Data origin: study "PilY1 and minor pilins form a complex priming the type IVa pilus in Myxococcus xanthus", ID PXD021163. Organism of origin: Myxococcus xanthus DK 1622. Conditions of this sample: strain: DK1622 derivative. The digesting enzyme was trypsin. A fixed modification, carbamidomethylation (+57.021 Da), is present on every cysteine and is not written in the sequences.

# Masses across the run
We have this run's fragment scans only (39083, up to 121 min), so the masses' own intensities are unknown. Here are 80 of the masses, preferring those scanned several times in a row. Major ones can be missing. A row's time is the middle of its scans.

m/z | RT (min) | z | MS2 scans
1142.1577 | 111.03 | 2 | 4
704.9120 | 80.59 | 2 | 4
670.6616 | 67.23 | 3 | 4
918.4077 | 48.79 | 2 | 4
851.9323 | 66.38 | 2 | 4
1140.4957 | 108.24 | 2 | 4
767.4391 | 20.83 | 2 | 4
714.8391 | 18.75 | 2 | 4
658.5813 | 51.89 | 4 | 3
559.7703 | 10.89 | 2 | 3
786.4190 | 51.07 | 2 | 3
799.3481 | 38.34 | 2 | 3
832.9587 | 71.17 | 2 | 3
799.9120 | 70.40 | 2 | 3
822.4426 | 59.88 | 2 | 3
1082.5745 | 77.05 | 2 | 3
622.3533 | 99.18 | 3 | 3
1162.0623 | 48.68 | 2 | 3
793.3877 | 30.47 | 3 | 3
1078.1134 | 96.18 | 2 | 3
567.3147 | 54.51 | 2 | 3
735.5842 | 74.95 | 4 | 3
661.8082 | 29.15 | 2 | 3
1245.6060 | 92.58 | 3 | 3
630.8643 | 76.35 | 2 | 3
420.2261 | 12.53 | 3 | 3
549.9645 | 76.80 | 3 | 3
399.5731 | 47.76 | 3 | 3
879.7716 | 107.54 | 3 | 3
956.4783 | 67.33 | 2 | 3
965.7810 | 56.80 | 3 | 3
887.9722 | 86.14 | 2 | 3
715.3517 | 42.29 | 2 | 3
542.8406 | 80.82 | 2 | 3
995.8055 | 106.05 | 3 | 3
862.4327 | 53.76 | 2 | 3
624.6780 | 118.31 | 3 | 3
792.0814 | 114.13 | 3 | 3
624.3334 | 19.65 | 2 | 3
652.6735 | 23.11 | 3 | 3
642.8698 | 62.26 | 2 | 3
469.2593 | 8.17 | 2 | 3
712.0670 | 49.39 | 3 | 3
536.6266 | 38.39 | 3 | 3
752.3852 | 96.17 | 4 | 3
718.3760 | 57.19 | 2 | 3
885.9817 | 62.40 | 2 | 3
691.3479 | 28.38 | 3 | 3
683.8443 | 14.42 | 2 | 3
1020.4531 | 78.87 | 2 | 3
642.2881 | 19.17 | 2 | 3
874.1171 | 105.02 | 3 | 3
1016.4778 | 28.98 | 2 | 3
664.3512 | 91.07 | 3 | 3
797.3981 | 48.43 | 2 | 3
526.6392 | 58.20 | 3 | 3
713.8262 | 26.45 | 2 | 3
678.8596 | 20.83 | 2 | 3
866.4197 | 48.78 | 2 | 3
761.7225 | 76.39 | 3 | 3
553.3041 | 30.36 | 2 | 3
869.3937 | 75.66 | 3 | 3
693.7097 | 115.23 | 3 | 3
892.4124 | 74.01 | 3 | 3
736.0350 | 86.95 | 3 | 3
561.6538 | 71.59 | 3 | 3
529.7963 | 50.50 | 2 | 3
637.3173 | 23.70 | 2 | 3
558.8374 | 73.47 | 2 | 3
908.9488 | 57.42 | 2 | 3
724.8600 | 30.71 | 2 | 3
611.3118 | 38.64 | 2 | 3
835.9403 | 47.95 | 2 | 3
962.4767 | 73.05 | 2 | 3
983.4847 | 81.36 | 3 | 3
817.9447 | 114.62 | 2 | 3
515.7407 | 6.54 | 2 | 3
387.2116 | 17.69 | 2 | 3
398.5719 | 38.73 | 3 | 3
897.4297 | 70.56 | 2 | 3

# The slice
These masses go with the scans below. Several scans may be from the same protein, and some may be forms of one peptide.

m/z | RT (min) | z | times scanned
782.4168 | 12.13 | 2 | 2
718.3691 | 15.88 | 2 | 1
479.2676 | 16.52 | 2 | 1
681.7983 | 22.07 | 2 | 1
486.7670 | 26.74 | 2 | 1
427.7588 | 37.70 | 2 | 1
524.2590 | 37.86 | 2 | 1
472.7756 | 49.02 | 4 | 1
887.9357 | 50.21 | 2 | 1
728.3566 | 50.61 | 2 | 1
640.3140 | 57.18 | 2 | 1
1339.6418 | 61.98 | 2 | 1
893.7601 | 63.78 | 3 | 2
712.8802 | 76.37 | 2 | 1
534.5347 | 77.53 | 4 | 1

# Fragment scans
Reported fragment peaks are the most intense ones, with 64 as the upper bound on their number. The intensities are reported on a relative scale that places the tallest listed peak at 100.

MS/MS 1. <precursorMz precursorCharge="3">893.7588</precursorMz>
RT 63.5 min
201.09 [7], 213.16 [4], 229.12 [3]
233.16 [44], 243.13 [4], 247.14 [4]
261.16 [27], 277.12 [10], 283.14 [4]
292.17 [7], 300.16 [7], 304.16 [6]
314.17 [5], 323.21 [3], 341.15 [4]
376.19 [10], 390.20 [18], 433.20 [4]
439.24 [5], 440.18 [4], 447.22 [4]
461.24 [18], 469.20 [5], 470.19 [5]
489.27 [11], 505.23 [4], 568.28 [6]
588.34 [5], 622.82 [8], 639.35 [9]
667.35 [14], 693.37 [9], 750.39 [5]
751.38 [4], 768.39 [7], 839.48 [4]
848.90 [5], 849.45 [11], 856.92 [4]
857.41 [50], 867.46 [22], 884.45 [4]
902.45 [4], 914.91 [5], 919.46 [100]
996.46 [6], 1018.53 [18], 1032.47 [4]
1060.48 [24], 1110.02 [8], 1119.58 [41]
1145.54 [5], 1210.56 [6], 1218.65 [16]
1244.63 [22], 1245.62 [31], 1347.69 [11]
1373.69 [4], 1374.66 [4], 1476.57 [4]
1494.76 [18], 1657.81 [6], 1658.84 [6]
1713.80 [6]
Possible sequences:
  FIEAVGAYDPN[Deamidated]QEPPKVEFNEER (0.90)
Source protein: Small ribosomal subunit protein bS16 (rpsP, Q1D6I5)
Matched peaks:
201.09 [7] ?, 213.16 [4] ?, 229.12 [3] ?
233.16 [44] a2, 243.13 [4] ?, 247.14 [4] ?
261.16 [27] b2, 277.12 [10] ?, 283.14 [4] ?
292.17 [7] ?, 300.16 [7] int. EAV, 304.16 [6] y2
314.17 [5] int. IEA, 323.21 [3] int. PPK, 341.15 [4] int. PN[Deamidated]Q
376.19 [10] int. VEF, 390.20 [18] b3, 433.20 [4] ?
439.24 [5] ?, 440.18 [4] ?, 447.22 [4] ?
461.24 [18] b4, 469.20 [5] ?, 470.19 [5] int. PN[Deamidated]QE
489.27 [11] ?, 505.23 [4] ?, 568.28 [6] ?
588.34 [5] ?, 622.82 [8] y10++, 639.35 [9] ?
667.35 [14] ?, 693.37 [9] ?, 750.39 [5] ?
751.38 [4] ?, 768.39 [7] ?, 839.48 [4] ?
848.90 [5] y14-NH3++, 849.45 [11] ?, 856.92 [4] ?
857.41 [50] y14++, 867.46 [22] ?, 884.45 [4] ?
902.45 [4] ?, 914.91 [5] ?, 919.46 [100] ?
996.46 [6] y16++, 1018.53 [18] ?, 1032.47 [4] ?
1060.48 [24] y18++, 1110.02 [8] y19++, 1119.58 [41] ?
1145.54 [5] y20++, 1210.56 [6] ?, 1218.65 [16] ?
1244.63 [22] y10, 1245.62 [31] ?, 1347.69 [11] ?
1373.69 [4] ?, 1374.66 [4] ?, 1476.57 [4] ?
1494.76 [18] ?, 1657.81 [6] ?, 1658.84 [6] ?
1713.80 [6] y14

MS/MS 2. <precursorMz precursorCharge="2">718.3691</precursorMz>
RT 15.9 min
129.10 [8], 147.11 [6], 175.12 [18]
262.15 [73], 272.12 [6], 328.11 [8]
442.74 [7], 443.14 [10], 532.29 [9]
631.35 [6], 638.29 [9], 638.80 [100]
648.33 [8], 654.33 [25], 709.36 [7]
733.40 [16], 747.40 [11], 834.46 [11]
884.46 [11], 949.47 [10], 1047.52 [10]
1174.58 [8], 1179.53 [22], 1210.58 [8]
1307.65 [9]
Possible sequences:
  KPYYHVVATDSR (0.99)
Source protein: Small ribosomal subunit protein bS16 (rpsP, Q1D6I5)
Matched peaks:
129.10 [8] ?, 147.11 [6] ?, 175.12 [18] y1
262.15 [73] y2, 272.12 [6] ?, 328.11 [8] ?
442.74 [7] y8++, 443.14 [10] ?, 532.29 [9] ?
631.35 [6] ?, 638.29 [9] ?, 638.80 [100] ?
648.33 [8] y6, 654.33 [25] y11++, 709.36 [7] precursor-H2O++
733.40 [16] ?, 747.40 [11] y7, 834.46 [11] ?
884.46 [11] y8, 949.47 [10] ?, 1047.52 [10] y9
1174.58 [8] b10, 1179.53 [22] ?, 1210.58 [8] y10
1307.65 [9] y11

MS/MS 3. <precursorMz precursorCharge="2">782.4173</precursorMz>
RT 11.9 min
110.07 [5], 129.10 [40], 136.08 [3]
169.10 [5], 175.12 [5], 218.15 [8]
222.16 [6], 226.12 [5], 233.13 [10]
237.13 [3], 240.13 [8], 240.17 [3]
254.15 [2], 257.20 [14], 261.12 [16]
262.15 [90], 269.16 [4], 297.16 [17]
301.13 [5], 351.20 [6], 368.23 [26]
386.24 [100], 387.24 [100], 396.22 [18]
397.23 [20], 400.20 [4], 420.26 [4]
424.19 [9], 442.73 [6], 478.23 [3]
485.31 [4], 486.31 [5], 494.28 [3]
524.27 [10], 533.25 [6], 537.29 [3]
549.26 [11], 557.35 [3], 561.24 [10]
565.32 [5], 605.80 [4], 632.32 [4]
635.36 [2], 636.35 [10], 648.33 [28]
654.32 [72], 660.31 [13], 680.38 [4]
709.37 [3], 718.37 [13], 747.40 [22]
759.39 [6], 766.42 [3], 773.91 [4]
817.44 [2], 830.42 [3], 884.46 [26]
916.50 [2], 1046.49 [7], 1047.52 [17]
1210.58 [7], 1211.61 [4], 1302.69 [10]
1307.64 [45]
Relative to scan 2, the neutral mass is about 128.10 Da heavier. Shared peaks include scan 2's y6, y7, y8, y8++, y9, y10, y11 and y11++. Moved by the same mass: that scan's b10 to 1302.69 (b11 here).
Possible sequences:
  KKPYYHVVATDSR (0.99)
Source protein: Small ribosomal subunit protein bS16 (rpsP, Q1D6I5)
Matched peaks:
110.07 [5] immonium H, 129.10 [40] ?, 136.08 [3] immonium Y
169.10 [5] ?, 175.12 [5] y1, 218.15 [8] ?
222.16 [6] ?, 226.12 [5] ?, 233.13 [10] int. PY-CO
237.13 [3] int. HV, 240.13 [8] ?, 240.17 [3] b2-NH3
254.15 [2] ?, 257.20 [14] b2, 261.12 [16] int. PY
262.15 [90] y2, 269.16 [4] ?, 297.16 [17] ?
301.13 [5] int. YH, 351.20 [6] ?, 368.23 [26] ?
386.24 [100] ?, 387.24 [100] ?, 396.22 [18] ?
397.23 [20] ?, 400.20 [4] ?, 420.26 [4] ?
424.19 [9] int. PYY, 442.73 [6] y8++, 478.23 [3] y4
485.31 [4] ?, 486.31 [5] ?, 494.28 [3] ?
524.27 [10] y9++, 533.25 [6] ?, 537.29 [3] ?
549.26 [11] y5, 557.35 [3] ?, 561.24 [10] int. PYYH
565.32 [5] ?, 605.80 [4] y10++, 632.32 [4] ?
635.36 [2] ?, 636.35 [10] ?, 648.33 [28] y6
654.32 [72] y11++, 660.31 [13] int. PYYHV, 680.38 [4] b5
709.37 [3] y12-H2O++, 718.37 [13] y12++, 747.40 [22] y7
759.39 [6] int. PYYHVV, 766.42 [3] ?, 773.91 [4] precursor-NH3++
817.44 [2] b6, 830.42 [3] ?, 884.46 [26] y8
916.50 [2] b7, 1046.49 [7] ?, 1047.52 [17] y9
1210.58 [7] y10, 1211.61 [4] ?, 1302.69 [10] b11
1307.64 [45] y11

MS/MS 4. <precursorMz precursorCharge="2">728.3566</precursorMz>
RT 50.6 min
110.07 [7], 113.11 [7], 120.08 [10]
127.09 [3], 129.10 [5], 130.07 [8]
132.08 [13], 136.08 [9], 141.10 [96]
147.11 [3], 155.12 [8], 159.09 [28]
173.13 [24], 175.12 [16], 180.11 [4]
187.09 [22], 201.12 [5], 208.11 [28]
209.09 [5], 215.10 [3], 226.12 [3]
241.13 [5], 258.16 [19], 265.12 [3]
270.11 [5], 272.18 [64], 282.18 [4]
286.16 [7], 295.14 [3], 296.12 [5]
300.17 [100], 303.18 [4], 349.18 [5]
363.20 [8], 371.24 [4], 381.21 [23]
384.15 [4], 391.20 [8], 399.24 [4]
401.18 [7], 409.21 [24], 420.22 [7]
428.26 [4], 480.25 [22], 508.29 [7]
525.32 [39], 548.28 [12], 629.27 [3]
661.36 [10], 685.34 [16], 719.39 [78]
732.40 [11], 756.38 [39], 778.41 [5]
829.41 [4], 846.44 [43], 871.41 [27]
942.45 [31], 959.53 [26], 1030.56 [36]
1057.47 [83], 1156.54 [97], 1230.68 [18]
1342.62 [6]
Possible sequences:
  IWVDADACPGPVR (0.99)
Source protein: UPF0178 protein MXAN_5526 (MXAN_5526, Q1D104)
Matched peaks:
110.07 [7] ?, 113.11 [7] ?, 120.08 [10] ?
127.09 [3] ?, 129.10 [5] ?, 130.07 [8] ?
132.08 [13] ?, 136.08 [9] ?, 141.10 [96] ?
147.11 [3] ?, 155.12 [8] ?, 159.09 [28] immonium W
173.13 [24] ?, 175.12 [16] y1, 180.11 [4] ?
187.09 [22] ?, 201.12 [5] ?, 208.11 [28] ?
209.09 [5] ?, 215.10 [3] int. VD, 226.12 [3] ?
241.13 [5] ?, 258.16 [19] int. WV-CO, 265.12 [3] ?
270.11 [5] ?, 272.18 [64] a2, 282.18 [4] ?
286.16 [7] int. WV, 295.14 [3] ?, 296.12 [5] ?
300.17 [100] b2, 303.18 [4] ?, 349.18 [5] ?
363.20 [8] ?, 371.24 [4] y3, 381.21 [23] ?
384.15 [4] ?, 391.20 [8] ?, 399.24 [4] b3
401.18 [7] int. WVD, 409.21 [24] ?, 420.22 [7] ?
428.26 [4] y4, 480.25 [22] ?, 508.29 [7] y5-NH3
525.32 [39] y5, 548.28 [12] ?, 629.27 [3] ?
661.36 [10] ?, 685.34 [16] y6, 719.39 [78] ?
732.40 [11] ?, 756.38 [39] y7, 778.41 [5] ?
829.41 [4] ?, 846.44 [43] ?, 871.41 [27] y8
942.45 [31] y9, 959.53 [26] ?, 1030.56 [36] ?
1057.47 [83] y10, 1156.54 [97] y11, 1230.68 [18] ?
1342.62 [6] y12
Likely interfering peptide: QPSIAINAIQASSR (2+), giving b2 226.12, y3 349.18, y4 420.22, y5 548.28, y6 661.36, y7 732.40, y8 846.44, y9 959.53, y10 1030.56, y12 1230.68

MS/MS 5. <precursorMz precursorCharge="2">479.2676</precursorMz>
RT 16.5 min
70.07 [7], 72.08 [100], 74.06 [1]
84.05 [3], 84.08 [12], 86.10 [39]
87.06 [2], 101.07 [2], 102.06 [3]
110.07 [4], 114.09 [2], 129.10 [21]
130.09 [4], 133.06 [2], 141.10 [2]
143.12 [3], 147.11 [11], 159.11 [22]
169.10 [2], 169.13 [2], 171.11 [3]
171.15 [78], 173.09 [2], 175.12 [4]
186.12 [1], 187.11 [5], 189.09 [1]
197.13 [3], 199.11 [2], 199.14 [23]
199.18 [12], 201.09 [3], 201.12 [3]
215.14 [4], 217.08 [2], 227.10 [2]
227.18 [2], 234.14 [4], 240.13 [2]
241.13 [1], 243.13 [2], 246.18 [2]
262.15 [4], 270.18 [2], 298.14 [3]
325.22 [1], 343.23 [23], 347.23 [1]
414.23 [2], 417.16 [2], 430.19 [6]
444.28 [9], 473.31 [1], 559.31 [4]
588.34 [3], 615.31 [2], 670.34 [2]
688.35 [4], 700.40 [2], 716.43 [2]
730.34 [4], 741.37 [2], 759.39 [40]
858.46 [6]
Possible sequences:
  VVAEDTPVK (0.99)
Source protein: N-succinylarginine dihydrolase (astB, Q1DDF6)
Matched peaks:
70.07 [7] immonium P, 72.08 [100] immonium V, 74.06 [1] immonium T
84.05 [3] immonium E-H2O, 84.08 [12] immonium K-NH3, 86.10 [39] ?
87.06 [2] ?, 101.07 [2] ?, 102.06 [3] immonium E
110.07 [4] ?, 114.09 [2] ?, 129.10 [21] y1-H2O
130.09 [4] y1-NH3, 133.06 [2] ?, 141.10 [2] ?
143.12 [3] int. VA-CO, 147.11 [11] y1, 159.11 [22] ?
169.10 [2] ?, 169.13 [2] int. PV-CO, 171.11 [3] int. VA
171.15 [78] a2, 173.09 [2] int. AE-CO, 175.12 [4] ?
186.12 [1] ?, 187.11 [5] ?, 189.09 [1] int. DT-CO
197.13 [3] int. PV, 199.11 [2] int. TP, 199.14 [23] b2
199.18 [12] ?, 201.09 [3] int. AE, 201.12 [3] ?
215.14 [4] ?, 217.08 [2] int. DT, 227.10 [2] ?
227.18 [2] ?, 234.14 [4] ?, 240.13 [2] ?
241.13 [1] ?, 243.13 [2] ?, 246.18 [2] y2
262.15 [4] ?, 270.18 [2] b3, 298.14 [3] ?
325.22 [1] y3-H2O, 343.23 [23] y3, 347.23 [1] ?
414.23 [2] ?, 417.16 [2] int. AEDT, 430.19 [6] ?
444.28 [9] y4, 473.31 [1] ?, 559.31 [4] y5
588.34 [3] ?, 615.31 [2] ?, 670.34 [2] y6-H2O
688.35 [4] y6, 700.40 [2] ?, 716.43 [2] ?
730.34 [4] ?, 741.37 [2] y7-H2O, 759.39 [40] y7
858.46 [6] y8

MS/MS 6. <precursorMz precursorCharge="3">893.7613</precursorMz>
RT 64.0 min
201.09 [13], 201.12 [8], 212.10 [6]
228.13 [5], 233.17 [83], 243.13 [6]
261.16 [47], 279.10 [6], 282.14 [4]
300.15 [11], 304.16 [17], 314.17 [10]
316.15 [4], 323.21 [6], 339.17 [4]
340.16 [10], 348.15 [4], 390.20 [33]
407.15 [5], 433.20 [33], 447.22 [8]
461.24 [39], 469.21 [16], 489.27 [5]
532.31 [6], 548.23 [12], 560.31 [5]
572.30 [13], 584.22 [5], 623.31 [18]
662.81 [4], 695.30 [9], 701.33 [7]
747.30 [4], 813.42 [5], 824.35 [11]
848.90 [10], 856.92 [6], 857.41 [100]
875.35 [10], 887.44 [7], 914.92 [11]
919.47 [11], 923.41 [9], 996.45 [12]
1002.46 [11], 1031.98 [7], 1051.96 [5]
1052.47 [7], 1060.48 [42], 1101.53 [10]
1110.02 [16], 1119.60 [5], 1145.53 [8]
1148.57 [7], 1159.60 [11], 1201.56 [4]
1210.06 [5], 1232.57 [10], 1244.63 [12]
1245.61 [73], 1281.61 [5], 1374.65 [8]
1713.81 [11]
The same precursor as scan 1. A modification may sit on another residue here, which would move the fragments between the two sites. Shared peaks include scan 1's b4, y2, y14, y14++, y16++, y18++, y19++ and y20++.
Possible sequences:
  FIEAVGAYDPNQEPPKVEFN[Deamidated]EER (0.99)
Source protein: Small ribosomal subunit protein bS16 (rpsP, Q1D6I5)
Matched peaks:
201.09 [13] int. EA, 201.12 [8] ?, 212.10 [6] int. PN
228.13 [5] int. AVG, 233.17 [83] a2, 243.13 [6] int. IE
261.16 [47] b2, 279.10 [6] int. YD, 282.14 [4] int. EAV-H2O
300.15 [11] int. EAV, 304.16 [17] y2, 314.17 [10] int. IEA
316.15 [4] ?, 323.21 [6] int. PPK, 339.17 [4] ?
340.16 [10] int. PNQ, 348.15 [4] y5++, 390.20 [33] b3
407.15 [5] int. GAYD, 433.20 [33] y3, 447.22 [8] ?
461.24 [39] b4, 469.21 [16] int. PNQE, 489.27 [5] ?
532.31 [6] a5, 548.23 [12] y4, 560.31 [5] b5
572.30 [13] ?, 584.22 [5] ?, 623.31 [18] y10++
662.81 [4] ?, 695.30 [9] y5, 701.33 [7] ?
747.30 [4] ?, 813.42 [5] ?, 824.35 [11] y6
848.90 [10] y14-NH3++, 856.92 [6] ?, 857.41 [100] y14++
875.35 [10] ?, 887.44 [7] ?, 914.92 [11] y15++
919.47 [11] b17-H2O++, 923.41 [9] y7, 996.45 [12] y16++
1002.46 [11] ?, 1031.98 [7] y17++, 1051.96 [5] y18-NH3++
1052.47 [7] y18-NH3++ isotope, 1060.48 [42] y18++, 1101.53 [10] ?
1110.02 [16] y19++, 1119.60 [5] ?, 1145.53 [8] y20++
1148.57 [7] y9, 1159.60 [11] ?, 1201.56 [4] ?
1210.06 [5] y21++, 1232.57 [10] ?, 1244.63 [12] ?
1245.61 [73] y10, 1281.61 [5] ?, 1374.65 [8] y11
1713.81 [11] y14

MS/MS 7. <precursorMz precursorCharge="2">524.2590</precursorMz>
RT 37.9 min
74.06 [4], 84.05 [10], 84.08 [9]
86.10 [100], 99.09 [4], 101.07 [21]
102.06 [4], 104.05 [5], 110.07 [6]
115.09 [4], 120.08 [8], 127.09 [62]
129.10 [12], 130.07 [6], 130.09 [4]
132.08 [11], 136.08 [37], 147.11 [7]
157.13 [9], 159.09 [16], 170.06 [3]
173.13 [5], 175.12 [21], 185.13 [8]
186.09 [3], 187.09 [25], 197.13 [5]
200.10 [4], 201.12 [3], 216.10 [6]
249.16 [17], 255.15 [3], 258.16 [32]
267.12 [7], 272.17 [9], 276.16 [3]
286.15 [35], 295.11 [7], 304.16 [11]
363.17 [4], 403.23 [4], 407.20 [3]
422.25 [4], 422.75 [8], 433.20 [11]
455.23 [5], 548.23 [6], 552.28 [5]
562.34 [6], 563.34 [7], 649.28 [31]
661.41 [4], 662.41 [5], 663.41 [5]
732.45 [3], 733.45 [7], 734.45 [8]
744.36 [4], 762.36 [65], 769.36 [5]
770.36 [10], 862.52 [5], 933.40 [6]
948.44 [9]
Possible sequences:
  VWLTDEER (0.99)
Source protein: N-succinylarginine dihydrolase (astB, Q1DDF6)
Matched peaks:
74.06 [4] immonium T, 84.05 [10] immonium E-H2O, 84.08 [9] ?
86.10 [100] immonium L/I, 99.09 [4] ?, 101.07 [21] ?
102.06 [4] immonium E, 104.05 [5] ?, 110.07 [6] ?
115.09 [4] ?, 120.08 [8] ?, 127.09 [62] ?
129.10 [12] ?, 130.07 [6] ?, 130.09 [4] ?
132.08 [11] ?, 136.08 [37] ?, 147.11 [7] ?
157.13 [9] ?, 159.09 [16] immonium W, 170.06 [3] ?
173.13 [5] ?, 175.12 [21] y1, 185.13 [8] ?
186.09 [3] ?, 187.09 [25] ?, 197.13 [5] ?
200.10 [4] ?, 201.12 [3] ?, 216.10 [6] ?
249.16 [17] ?, 255.15 [3] ?, 258.16 [32] a2
267.12 [7] ?, 272.17 [9] ?, 276.16 [3] ?
286.15 [35] b2, 295.11 [7] ?, 304.16 [11] y2
363.17 [4] ?, 403.23 [4] ?, 407.20 [3] ?
422.25 [4] ?, 422.75 [8] ?, 433.20 [11] y3
455.23 [5] ?, 548.23 [6] y4, 552.28 [5] ?
562.34 [6] ?, 563.34 [7] ?, 649.28 [31] y5
661.41 [4] ?, 662.41 [5] ?, 663.41 [5] ?
732.45 [3] ?, 733.45 [7] ?, 734.45 [8] ?
744.36 [4] b6, 762.36 [65] y6, 769.36 [5] ?
770.36 [10] ?, 862.52 [5] ?, 933.40 [6] ?
948.44 [9] y7

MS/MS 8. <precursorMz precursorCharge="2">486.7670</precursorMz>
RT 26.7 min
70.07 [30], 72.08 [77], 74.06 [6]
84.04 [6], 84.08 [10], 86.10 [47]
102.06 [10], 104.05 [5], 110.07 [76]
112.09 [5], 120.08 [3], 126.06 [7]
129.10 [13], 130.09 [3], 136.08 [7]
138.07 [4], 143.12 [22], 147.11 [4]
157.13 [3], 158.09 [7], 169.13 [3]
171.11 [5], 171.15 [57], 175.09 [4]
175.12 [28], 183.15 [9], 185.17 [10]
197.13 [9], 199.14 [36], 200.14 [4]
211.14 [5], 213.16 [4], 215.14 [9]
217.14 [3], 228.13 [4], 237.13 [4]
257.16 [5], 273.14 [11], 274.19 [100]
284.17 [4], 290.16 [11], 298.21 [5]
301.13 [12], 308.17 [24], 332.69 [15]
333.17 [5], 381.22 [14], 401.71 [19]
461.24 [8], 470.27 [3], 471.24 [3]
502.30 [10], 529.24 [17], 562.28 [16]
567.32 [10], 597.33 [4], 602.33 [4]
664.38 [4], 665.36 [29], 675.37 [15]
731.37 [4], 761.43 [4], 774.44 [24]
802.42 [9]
Possible sequences:
  AVHYLDVR (0.99)
Source protein: N-succinylarginine dihydrolase (astB, Q1DDF6)
Matched peaks:
70.07 [30] ?, 72.08 [77] immonium V, 74.06 [6] ?
84.04 [6] ?, 84.08 [10] ?, 86.10 [47] immonium L/I
102.06 [10] ?, 104.05 [5] ?, 110.07 [76] immonium H
112.09 [5] immonium R-NH3, 120.08 [3] ?, 126.06 [7] ?
129.10 [13] ?, 130.09 [3] ?, 136.08 [7] immonium Y
138.07 [4] ?, 143.12 [22] a2, 147.11 [4] ?
157.13 [3] ?, 158.09 [7] y1-NH3, 169.13 [3] ?
171.11 [5] b2, 171.15 [57] ?, 175.09 [4] ?
175.12 [28] y1, 183.15 [9] ?, 185.17 [10] ?
197.13 [9] ?, 199.14 [36] ?, 200.14 [4] ?
211.14 [5] ?, 213.16 [4] ?, 215.14 [9] ?
217.14 [3] ?, 228.13 [4] ?, 237.13 [4] int. VH
257.16 [5] y2-NH3, 273.14 [11] int. HY-CO, 274.19 [100] y2
284.17 [4] ?, 290.16 [11] b3-H2O, 298.21 [5] ?
301.13 [12] int. HY, 308.17 [24] b3, 332.69 [15] ?
333.17 [5] ?, 381.22 [14] ?, 401.71 [19] y6++
461.24 [8] ?, 470.27 [3] ?, 471.24 [3] b4
502.30 [10] y4, 529.24 [17] int. HYLD, 562.28 [16] ?
567.32 [10] ?, 597.33 [4] ?, 602.33 [4] ?
664.38 [4] ?, 665.36 [29] y5, 675.37 [15] ?
731.37 [4] ?, 761.43 [4] ?, 774.44 [24] ?
802.42 [9] y6
Likely interfering peptide: VVVLTGAGEK (2+), giving y1 147.11, b2 199.14, b3 298.21, y5 461.24, y6 562.28, y7 675.37, y8 774.44

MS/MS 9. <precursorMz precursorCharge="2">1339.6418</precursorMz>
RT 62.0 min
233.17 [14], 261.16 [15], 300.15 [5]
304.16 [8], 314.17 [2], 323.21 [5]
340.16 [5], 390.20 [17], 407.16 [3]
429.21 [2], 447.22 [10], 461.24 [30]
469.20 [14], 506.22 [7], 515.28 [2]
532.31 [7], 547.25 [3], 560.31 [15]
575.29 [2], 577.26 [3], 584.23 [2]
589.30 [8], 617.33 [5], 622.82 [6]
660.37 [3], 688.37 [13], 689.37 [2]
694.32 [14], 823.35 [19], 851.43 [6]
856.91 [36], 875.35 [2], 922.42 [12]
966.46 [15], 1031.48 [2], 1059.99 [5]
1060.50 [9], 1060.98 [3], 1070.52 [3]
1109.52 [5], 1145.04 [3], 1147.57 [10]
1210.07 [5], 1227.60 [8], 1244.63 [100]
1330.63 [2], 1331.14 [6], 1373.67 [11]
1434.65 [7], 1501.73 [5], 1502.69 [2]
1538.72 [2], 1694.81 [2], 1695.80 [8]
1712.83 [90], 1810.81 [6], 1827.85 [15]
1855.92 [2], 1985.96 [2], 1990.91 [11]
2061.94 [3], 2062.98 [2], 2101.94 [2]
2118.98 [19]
Against scan 1, the neutral mass is about 0.99 Da lighter. Recurring here: scan 1's b2, b3, b4, y2 and y10. Moved by the same mass, divided by the ion's charge: that scan's y14 to 1712.83, y14++ to 856.91, y18++ to 1059.99, y19++ to 1109.52, y20++ to 1145.04.
Possible sequences:
  FIEAVGAYDPNQEPPKVEFNEER (0.99)
Source protein: Small ribosomal subunit protein bS16 (rpsP, Q1D6I5)
Matched peaks:
233.17 [14] a2, 261.16 [15] b2, 300.15 [5] int. EAV
304.16 [8] y2, 314.17 [2] int. IEA, 323.21 [5] int. PPK
340.16 [5] int. PNQ, 390.20 [17] b3, 407.16 [3] int. GAYD
429.21 [2] ?, 447.22 [10] ?, 461.24 [30] b4
469.20 [14] int. PNQE, 506.22 [7] ?, 515.28 [2] ?
532.31 [7] a5, 547.25 [3] y4, 560.31 [15] b5
575.29 [2] ?, 577.26 [3] ?, 584.23 [2] ?
589.30 [8] ?, 617.33 [5] b6, 622.82 [6] ?
660.37 [3] a7, 688.37 [13] b7, 689.37 [2] ?
694.32 [14] y5, 823.35 [19] y6, 851.43 [6] b8
856.91 [36] y14++, 875.35 [2] ?, 922.42 [12] y7
966.46 [15] b9, 1031.48 [2] y17++, 1059.99 [5] y18++
1060.50 [9] y18++ isotope, 1060.98 [3] ?, 1070.52 [3] ?
1109.52 [5] y19++, 1145.04 [3] y20++, 1147.57 [10] y9
1210.07 [5] ?, 1227.60 [8] y10-NH3, 1244.63 [100] y10
1330.63 [2] precursor-H2O++, 1331.14 [6] precursor-NH3++, 1373.67 [11] y11
1434.65 [7] b13, 1501.73 [5] y12, 1502.69 [2] ?
1538.72 [2] ?, 1694.81 [2] y14-H2O, 1695.80 [8] y14-NH3
1712.83 [90] y14, 1810.81 [6] y15-NH3, 1827.85 [15] y15
1855.92 [2] b17, 1985.96 [2] ?, 1990.91 [11] y16
2061.94 [3] y17, 2062.98 [2] ?, 2101.94 [2] y18-NH3
2118.98 [19] y18

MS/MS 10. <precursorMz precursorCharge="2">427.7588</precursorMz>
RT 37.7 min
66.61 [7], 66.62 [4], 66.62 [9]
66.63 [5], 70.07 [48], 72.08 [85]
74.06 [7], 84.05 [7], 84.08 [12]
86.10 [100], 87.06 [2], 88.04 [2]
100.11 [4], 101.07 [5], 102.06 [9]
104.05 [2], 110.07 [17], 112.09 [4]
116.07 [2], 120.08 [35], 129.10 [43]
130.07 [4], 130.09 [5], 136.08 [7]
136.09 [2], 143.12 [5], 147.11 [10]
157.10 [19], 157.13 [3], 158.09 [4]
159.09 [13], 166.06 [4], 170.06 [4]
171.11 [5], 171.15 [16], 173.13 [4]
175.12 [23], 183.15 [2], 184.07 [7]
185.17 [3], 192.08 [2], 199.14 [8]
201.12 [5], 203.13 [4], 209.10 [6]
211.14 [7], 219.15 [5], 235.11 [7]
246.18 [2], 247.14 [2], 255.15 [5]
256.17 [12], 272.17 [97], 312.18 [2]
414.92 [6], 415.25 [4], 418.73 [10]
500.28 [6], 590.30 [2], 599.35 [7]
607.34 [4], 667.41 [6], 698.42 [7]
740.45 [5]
Possible sequences:
  GVVVLDPR (0.99)
Source protein: UPF0178 protein MXAN_5526 (MXAN_5526, Q1D104)
Matched peaks:
66.61 [7] ?, 66.62 [4] ?, 66.62 [9] ?
66.63 [5] ?, 70.07 [48] immonium P, 72.08 [85] immonium V
74.06 [7] ?, 84.05 [7] ?, 84.08 [12] ?
86.10 [100] immonium L/I, 87.06 [2] ?, 88.04 [2] immonium D
100.11 [4] ?, 101.07 [5] ?, 102.06 [9] ?
104.05 [2] ?, 110.07 [17] ?, 112.09 [4] immonium R-NH3
116.07 [2] ?, 120.08 [35] ?, 129.10 [43] a2
130.07 [4] ?, 130.09 [5] ?, 136.08 [7] ?
136.09 [2] ?, 143.12 [5] ?, 147.11 [10] ?
157.10 [19] b2, 157.13 [3] ?, 158.09 [4] y1-NH3
159.09 [13] ?, 166.06 [4] ?, 170.06 [4] ?
171.11 [5] ?, 171.15 [16] int. VV-CO, 173.13 [4] ?
175.12 [23] y1, 183.15 [2] ?, 184.07 [7] ?
185.17 [3] ?, 192.08 [2] ?, 199.14 [8] int. VV
201.12 [5] ?, 203.13 [4] ?, 209.10 [6] ?
211.14 [7] ?, 219.15 [5] ?, 235.11 [7] ?
246.18 [2] ?, 247.14 [2] ?, 255.15 [5] y2-NH3
256.17 [12] b3, 272.17 [97] y2, 312.18 [2] ?
414.92 [6] ?, 415.25 [4] ?, 418.73 [10] ?
500.28 [6] y4, 590.30 [2] ?, 599.35 [7] y5
607.34 [4] ?, 667.41 [6] ?, 698.42 [7] y6
740.45 [5] ?

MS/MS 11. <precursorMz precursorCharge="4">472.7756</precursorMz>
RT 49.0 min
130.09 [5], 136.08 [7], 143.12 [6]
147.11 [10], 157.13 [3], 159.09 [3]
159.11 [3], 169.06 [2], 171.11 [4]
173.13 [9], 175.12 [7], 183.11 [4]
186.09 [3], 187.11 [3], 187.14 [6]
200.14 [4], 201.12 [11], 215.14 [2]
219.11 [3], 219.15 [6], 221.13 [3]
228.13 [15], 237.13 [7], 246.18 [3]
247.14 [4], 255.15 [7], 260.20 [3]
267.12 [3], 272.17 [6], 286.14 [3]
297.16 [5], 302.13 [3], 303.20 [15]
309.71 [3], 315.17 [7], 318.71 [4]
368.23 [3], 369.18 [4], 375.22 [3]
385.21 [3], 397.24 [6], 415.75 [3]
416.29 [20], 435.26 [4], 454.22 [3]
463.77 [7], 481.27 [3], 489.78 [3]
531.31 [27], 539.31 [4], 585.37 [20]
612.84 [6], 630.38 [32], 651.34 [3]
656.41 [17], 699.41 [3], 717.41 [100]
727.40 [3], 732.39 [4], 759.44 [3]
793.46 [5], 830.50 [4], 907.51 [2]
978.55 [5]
Possible sequences:
  VKVHTVFVANHALSLPR (0.90)
Source protein: UPF0178 protein MXAN_5526 (MXAN_5526, Q1D104)
Matched peaks:
130.09 [5] ?, 136.08 [7] ?, 143.12 [6] ?
147.11 [10] ?, 157.13 [3] ?, 159.09 [3] ?
159.11 [3] ?, 169.06 [2] ?, 171.11 [4] ?
173.13 [9] ?, 175.12 [7] y1, 183.11 [4] ?
186.09 [3] ?, 187.11 [3] ?, 187.14 [6] ?
200.14 [4] ?, 201.12 [11] ?, 215.14 [2] ?
219.11 [3] ?, 219.15 [6] ?, 221.13 [3] ?
228.13 [15] y4-NH3++, 237.13 [7] ?, 246.18 [3] ?
247.14 [4] ?, 255.15 [7] y2-NH3, 260.20 [3] ?
267.12 [3] ?, 272.17 [6] y2, 286.14 [3] ?
297.16 [5] ?, 302.13 [3] ?, 303.20 [15] ?
309.71 [3] ?, 315.17 [7] ?, 318.71 [4] ?
368.23 [3] y3-NH3, 369.18 [4] ?, 375.22 [3] ?
385.21 [3] ?, 397.24 [6] y7++, 415.75 [3] ?
416.29 [20] ?, 435.26 [4] ?, 454.22 [3] ?
463.77 [7] ?, 481.27 [3] y9-NH3++, 489.78 [3] y9++
531.31 [27] ?, 539.31 [4] y10++, 585.37 [20] y5
612.84 [6] y11++, 630.38 [32] ?, 651.34 [3] ?
656.41 [17] y6, 699.41 [3] ?, 717.41 [100] ?
727.40 [3] ?, 732.39 [4] ?, 759.44 [3] ?
793.46 [5] y7, 830.50 [4] ?, 907.51 [2] y8
978.55 [5] y9
Likely interfering peptide: GGLSVDIGVK (2+), giving y1 147.11, y2 246.18, y3 303.20, b4 315.17, y4 416.29, y5 531.31, y6 630.38, y7 717.41, y8 830.50

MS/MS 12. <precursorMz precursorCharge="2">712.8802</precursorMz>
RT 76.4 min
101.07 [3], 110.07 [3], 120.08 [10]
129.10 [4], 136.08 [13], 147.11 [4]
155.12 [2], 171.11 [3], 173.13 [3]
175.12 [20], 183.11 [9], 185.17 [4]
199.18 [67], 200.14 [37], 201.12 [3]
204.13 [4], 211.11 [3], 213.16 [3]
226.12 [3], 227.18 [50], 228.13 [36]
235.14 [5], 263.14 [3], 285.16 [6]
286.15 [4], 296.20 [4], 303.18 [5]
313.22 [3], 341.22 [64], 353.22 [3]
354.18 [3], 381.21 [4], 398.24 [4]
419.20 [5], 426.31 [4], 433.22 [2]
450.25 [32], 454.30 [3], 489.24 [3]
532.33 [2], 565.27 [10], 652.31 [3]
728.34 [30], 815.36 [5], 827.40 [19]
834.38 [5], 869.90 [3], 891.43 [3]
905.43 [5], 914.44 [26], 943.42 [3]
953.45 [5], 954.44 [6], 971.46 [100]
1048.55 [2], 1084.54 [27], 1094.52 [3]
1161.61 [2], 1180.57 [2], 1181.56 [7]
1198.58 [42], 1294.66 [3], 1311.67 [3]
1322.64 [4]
Possible sequences:
  ILNLGSVYDFQR (0.99)
Source protein: N-succinylarginine dihydrolase (astB, Q1DDF6)
Matched peaks:
101.07 [3] immonium Q, 110.07 [3] ?, 120.08 [10] immonium F
129.10 [4] ?, 136.08 [13] immonium Y, 147.11 [4] ?
155.12 [2] ?, 171.11 [3] int. LG, 173.13 [3] ?
175.12 [20] y1, 183.11 [9] ?, 185.17 [4] ?
199.18 [67] a2, 200.14 [37] int. LN-CO, 201.12 [3] ?
204.13 [4] ?, 211.11 [3] ?, 213.16 [3] ?
226.12 [3] ?, 227.18 [50] b2, 228.13 [36] int. LN
235.14 [5] int. VY-CO, 263.14 [3] int. VY, 285.16 [6] int. NLG
286.15 [4] y2-NH3, 296.20 [4] ?, 303.18 [5] y2
313.22 [3] a3, 341.22 [64] b3, 353.22 [3] ?
354.18 [3] ?, 381.21 [4] ?, 398.24 [4] int. LNLG
419.20 [5] ?, 426.31 [4] a4, 433.22 [2] y3-NH3
450.25 [32] y3, 454.30 [3] b4, 489.24 [3] ?
532.33 [2] ?, 565.27 [10] y4, 652.31 [3] ?
728.34 [30] y5, 815.36 [5] ?, 827.40 [19] y6
834.38 [5] ?, 869.90 [3] ?, 891.43 [3] ?
905.43 [5] ?, 914.44 [26] y7, 943.42 [3] ?
953.45 [5] y8-H2O, 954.44 [6] y8-NH3, 971.46 [100] y8
1048.55 [2] ?, 1084.54 [27] y9, 1094.52 [3] ?
1161.61 [2] ?, 1180.57 [2] y10-H2O, 1181.56 [7] y10-NH3
1198.58 [42] y10, 1294.66 [3] ?, 1311.67 [3] y11
1322.64 [4] ?

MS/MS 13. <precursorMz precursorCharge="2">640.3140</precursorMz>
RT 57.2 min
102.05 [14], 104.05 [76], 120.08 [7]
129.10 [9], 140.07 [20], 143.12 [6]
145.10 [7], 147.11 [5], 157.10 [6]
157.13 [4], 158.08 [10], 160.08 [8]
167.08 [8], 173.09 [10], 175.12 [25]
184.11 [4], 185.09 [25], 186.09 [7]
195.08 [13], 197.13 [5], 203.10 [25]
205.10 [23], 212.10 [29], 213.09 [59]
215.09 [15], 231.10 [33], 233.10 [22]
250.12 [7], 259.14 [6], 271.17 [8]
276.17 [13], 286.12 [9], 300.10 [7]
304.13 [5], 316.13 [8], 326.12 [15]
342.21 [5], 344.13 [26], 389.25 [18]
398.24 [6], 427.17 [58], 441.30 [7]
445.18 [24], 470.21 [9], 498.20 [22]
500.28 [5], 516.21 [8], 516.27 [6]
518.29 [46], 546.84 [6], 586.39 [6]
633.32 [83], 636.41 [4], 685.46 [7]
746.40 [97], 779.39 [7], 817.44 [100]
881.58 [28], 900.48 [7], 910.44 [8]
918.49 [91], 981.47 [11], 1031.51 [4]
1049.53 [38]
Possible sequences:
  ETMTALDELTR (0.99)
Source protein: N-succinylarginine dihydrolase (astB, Q1DDF6)
Matched peaks:
102.05 [14] a1, 104.05 [76] immonium M, 120.08 [7] ?
129.10 [9] ?, 140.07 [20] ?, 143.12 [6] ?
145.10 [7] int. TA-CO, 147.11 [5] ?, 157.10 [6] ?
157.13 [4] ?, 158.08 [10] ?, 160.08 [8] ?
167.08 [8] ?, 173.09 [10] int. TA, 175.12 [25] y1
184.11 [4] ?, 185.09 [25] ?, 186.09 [7] ?
195.08 [13] ?, 197.13 [5] ?, 203.10 [25] a2
205.10 [23] int. TM-CO, 212.10 [29] ?, 213.09 [59] b2-H2O
215.09 [15] int. TM-H2O, 231.10 [33] b2, 233.10 [22] int. TM
250.12 [7] ?, 259.14 [6] y2-NH3, 271.17 [8] ?
276.17 [13] y2, 286.12 [9] int. MTA-H2O, 300.10 [7] ?
304.13 [5] int. MTA, 316.13 [8] ?, 326.12 [15] ?
342.21 [5] ?, 344.13 [26] b3-H2O, 389.25 [18] y3
398.24 [6] ?, 427.17 [58] ?, 441.30 [7] ?
445.18 [24] b4-H2O, 470.21 [9] ?, 498.20 [22] ?
500.28 [5] y4-H2O, 516.21 [8] b5-H2O, 516.27 [6] y9-H2O++
518.29 [46] y4, 546.84 [6] ?, 586.39 [6] ?
633.32 [83] y5, 636.41 [4] ?, 685.46 [7] ?
746.40 [97] y6, 779.39 [7] ?, 817.44 [100] y7
881.58 [28] ?, 900.48 [7] y8-H2O, 910.44 [8] ?
918.49 [91] y8, 981.47 [11] ?, 1031.51 [4] ?
1049.53 [38] y9

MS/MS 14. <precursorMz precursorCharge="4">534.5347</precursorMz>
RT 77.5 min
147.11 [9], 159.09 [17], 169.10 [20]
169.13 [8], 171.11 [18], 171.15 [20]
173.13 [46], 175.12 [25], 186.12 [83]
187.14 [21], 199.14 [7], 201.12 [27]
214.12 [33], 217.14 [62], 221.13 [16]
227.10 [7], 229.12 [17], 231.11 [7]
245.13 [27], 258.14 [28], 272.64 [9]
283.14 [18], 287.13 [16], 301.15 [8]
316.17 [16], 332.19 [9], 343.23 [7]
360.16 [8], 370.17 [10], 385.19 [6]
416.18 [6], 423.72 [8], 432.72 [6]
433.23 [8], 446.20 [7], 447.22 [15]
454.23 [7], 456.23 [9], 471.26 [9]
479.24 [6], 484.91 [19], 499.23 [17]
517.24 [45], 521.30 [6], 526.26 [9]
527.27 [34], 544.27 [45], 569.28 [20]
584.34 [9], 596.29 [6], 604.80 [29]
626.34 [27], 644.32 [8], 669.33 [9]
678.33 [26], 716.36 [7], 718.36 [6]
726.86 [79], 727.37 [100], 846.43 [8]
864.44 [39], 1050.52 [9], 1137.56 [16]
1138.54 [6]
Possible sequences:
  NVSIGLVPFASWHTVASHGR (0.99)
Source protein: Lipoprotein (MXAN_4344, Q1D4A6)
Matched peaks:
147.11 [9] ?, 159.09 [17] immonium W, 169.10 [20] ?
169.13 [8] ?, 171.11 [18] int. IG, 171.15 [20] ?
173.13 [46] int. SI-CO, 175.12 [25] y1, 186.12 [83] a2
187.14 [21] ?, 199.14 [7] ?, 201.12 [27] int. SI
214.12 [33] b2, 217.14 [62] int. PF-CO, 221.13 [16] ?
227.10 [7] ?, 229.12 [17] ?, 231.11 [7] ?
245.13 [27] int. PF, 258.14 [28] int. SIG, 272.64 [9] ?
283.14 [18] b3-H2O, 287.13 [16] ?, 301.15 [8] b3
316.17 [16] int. PFA, 332.19 [9] ?, 343.23 [7] ?
360.16 [8] ?, 370.17 [10] ?, 385.19 [6] ?
416.18 [6] ?, 423.72 [8] y8-H2O++, 432.72 [6] y8++
433.23 [8] ?, 446.20 [7] ?, 447.22 [15] ?
454.23 [7] b5-NH3, 456.23 [9] y4, 471.26 [9] b5
479.24 [6] ?, 484.91 [19] y13+++, 499.23 [17] ?
517.24 [45] ?, 521.30 [6] ?, 526.26 [9] ?
527.27 [34] y5, 544.27 [45] ?, 569.28 [20] y10++
584.34 [9] b6, 596.29 [6] y11-NH3++, 604.80 [29] y11++
626.34 [27] y6, 644.32 [8] ?, 669.33 [9] y12-H2O++
678.33 [26] y12++, 716.36 [7] ?, 718.36 [6] ?
726.86 [79] y13++, 727.37 [100] ?, 846.43 [8] y8-H2O
864.44 [39] y8, 1050.52 [9] y9, 1137.56 [16] y10
1138.54 [6] ?

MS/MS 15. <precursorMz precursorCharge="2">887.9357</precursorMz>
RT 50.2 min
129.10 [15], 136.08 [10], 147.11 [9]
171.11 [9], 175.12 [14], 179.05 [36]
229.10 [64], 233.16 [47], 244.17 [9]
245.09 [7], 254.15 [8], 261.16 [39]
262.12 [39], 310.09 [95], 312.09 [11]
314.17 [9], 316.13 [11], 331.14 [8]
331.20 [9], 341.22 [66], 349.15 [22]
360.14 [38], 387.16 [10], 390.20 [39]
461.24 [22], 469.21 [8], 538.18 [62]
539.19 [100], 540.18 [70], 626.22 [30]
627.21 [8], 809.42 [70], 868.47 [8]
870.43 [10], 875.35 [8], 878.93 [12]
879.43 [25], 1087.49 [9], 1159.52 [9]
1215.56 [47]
Against scan 9, this peptide measures about 903.41 Da lighter. The peaks in common include that scan's b2, b3 and b4. Moved by the same mass: scan 9's y10 to 341.22 (y3 here), y14 to 809.42 (y7 here), y16 to 1087.49 (y9 here), y18 to 1215.56 (y11 here).
Possible sequences:
  FIEAVGAYDPNQEPPK (0.99)
Source protein: Small ribosomal subunit protein bS16 (rpsP, Q1D6I5)
Matched peaks:
129.10 [15] y1-H2O, 136.08 [10] immonium Y, 147.11 [9] y1
171.11 [9] ?, 175.12 [14] ?, 179.05 [36] ?
229.10 [64] ?, 233.16 [47] a2, 244.17 [9] y2
245.09 [7] ?, 254.15 [8] ?, 261.16 [39] b2
262.12 [39] ?, 310.09 [95] ?, 312.09 [11] ?
314.17 [9] int. IEA, 316.13 [11] ?, 331.14 [8] ?
331.20 [9] ?, 341.22 [66] y3, 349.15 [22] ?
360.14 [38] ?, 387.16 [10] ?, 390.20 [39] b3
461.24 [22] b4, 469.21 [8] int. PNQE, 538.18 [62] ?
539.19 [100] ?, 540.18 [70] ?, 626.22 [30] ?
627.21 [8] ?, 809.42 [70] y7, 868.47 [8] ?
870.43 [10] ?, 875.35 [8] ?, 878.93 [12] precursor-H2O++
879.43 [25] precursor-NH3++, 1087.49 [9] y9, 1159.52 [9] ?
1215.56 [47] y11

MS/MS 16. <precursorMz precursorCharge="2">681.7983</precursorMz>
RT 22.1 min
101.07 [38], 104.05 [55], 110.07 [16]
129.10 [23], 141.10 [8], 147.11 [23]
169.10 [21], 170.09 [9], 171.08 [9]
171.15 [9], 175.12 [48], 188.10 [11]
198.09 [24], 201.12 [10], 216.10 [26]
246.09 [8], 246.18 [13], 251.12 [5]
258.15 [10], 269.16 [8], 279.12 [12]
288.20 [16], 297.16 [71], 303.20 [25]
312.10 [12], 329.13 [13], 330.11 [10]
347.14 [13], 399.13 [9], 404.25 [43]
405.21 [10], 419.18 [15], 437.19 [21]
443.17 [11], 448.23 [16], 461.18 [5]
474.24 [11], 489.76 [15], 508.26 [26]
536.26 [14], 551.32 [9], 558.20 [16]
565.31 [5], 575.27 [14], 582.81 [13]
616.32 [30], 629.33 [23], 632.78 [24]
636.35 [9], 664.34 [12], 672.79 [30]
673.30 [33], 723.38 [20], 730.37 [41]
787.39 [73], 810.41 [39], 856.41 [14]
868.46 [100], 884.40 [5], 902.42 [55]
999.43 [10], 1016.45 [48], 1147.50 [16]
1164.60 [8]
Possible sequences:
  QSMNN[Deamidated]GGGPACLR (0.99)
Source protein: N-succinylarginine dihydrolase (astB, Q1DDF6)
Matched peaks:
101.07 [38] a1, 104.05 [55] immonium M, 110.07 [16] ?
129.10 [23] ?, 141.10 [8] int. PA-CO, 147.11 [23] ?
169.10 [21] int. PA, 170.09 [9] ?, 171.08 [9] ?
171.15 [9] ?, 175.12 [48] y1, 188.10 [11] a2
198.09 [24] b2-H2O, 201.12 [10] ?, 216.10 [26] b2
246.09 [8] int. MN, 246.18 [13] ?, 251.12 [5] ?
258.15 [10] ?, 269.16 [8] ?, 279.12 [12] ?
288.20 [16] y2, 297.16 [71] ?, 303.20 [25] ?
312.10 [12] ?, 329.13 [13] b3-H2O, 330.11 [10] b3-NH3
347.14 [13] b3, 399.13 [9] ?, 404.25 [43] ?
405.21 [10] ?, 419.18 [15] ?, 437.19 [21] ?
443.17 [11] b4-H2O, 448.23 [16] y3, 461.18 [5] b4
474.24 [11] ?, 489.76 [15] ?, 508.26 [26] ?
536.26 [14] ?, 551.32 [9] ?, 558.20 [16] b5-H2O
565.31 [5] ?, 575.27 [14] ?, 582.81 [13] ?
616.32 [30] y5, 629.33 [23] ?, 632.78 [24] ?
636.35 [9] ?, 664.34 [12] ?, 672.79 [30] precursor-H2O++
673.30 [33] ?, 723.38 [20] ?, 730.37 [41] y7
787.39 [73] y8, 810.41 [39] ?, 856.41 [14] ?
868.46 [100] ?, 884.40 [5] ?, 902.42 [55] y9
999.43 [10] y10-NH3, 1016.45 [48] y10, 1147.50 [16] y11
1164.60 [8] ?

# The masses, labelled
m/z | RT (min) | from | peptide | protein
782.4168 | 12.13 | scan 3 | KKPYYHVVATDSR | rpsP
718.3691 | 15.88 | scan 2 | KPYYHVVATDSR | rpsP
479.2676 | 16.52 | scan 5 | VVAEDTPVK | astB
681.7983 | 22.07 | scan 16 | QSMNN[Deamidated]GGGPACLR | astB
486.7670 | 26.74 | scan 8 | AVHYLDVR | astB
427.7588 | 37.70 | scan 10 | GVVVLDPR | MXAN_5526
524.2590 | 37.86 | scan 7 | VWLTDEER | astB
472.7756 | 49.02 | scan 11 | VKVHTVFVANHALSLPR | MXAN_5526
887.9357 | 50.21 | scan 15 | FIEAVGAYDPNQEPPK | rpsP
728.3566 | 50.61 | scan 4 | IWVDADACPGPVR | MXAN_5526
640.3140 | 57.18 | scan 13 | ETMTALDELTR | astB
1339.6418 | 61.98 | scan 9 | FIEAVGAYDPNQEPPKVEFNEER | rpsP
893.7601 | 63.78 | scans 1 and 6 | FIEAVGAYDPNQEPPKVEFN[Deamidated]EER | rpsP
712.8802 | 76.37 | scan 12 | ILNLGSVYDFQR | astB
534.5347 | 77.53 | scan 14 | NVSIGLVPFASWHTVASHGR | Lipoprotein (Q1D4A6)

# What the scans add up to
- Scans 1, 2, 3, 6, 9 and 15: 4 peptides of Small ribosomal subunit protein bS16 (rpsP, Q1D6I5). These scans cover residues 14-26 and 33-55 of its 86 residues.
- Scans 4, 10 and 11: 3 peptides of UPF0178 protein MXAN_5526 (MXAN_5526, Q1D104). These scans cover residues 3-15, 25-41 and 86-93 of its 153 residues.
- Scans 5, 7, 8, 12, 13 and 16: 6 peptides of N-succinylarginine dihydrolase (astB, Q1DDF6). These scans cover residues 337-366, 369-376 and 418-440 of its 440 residues.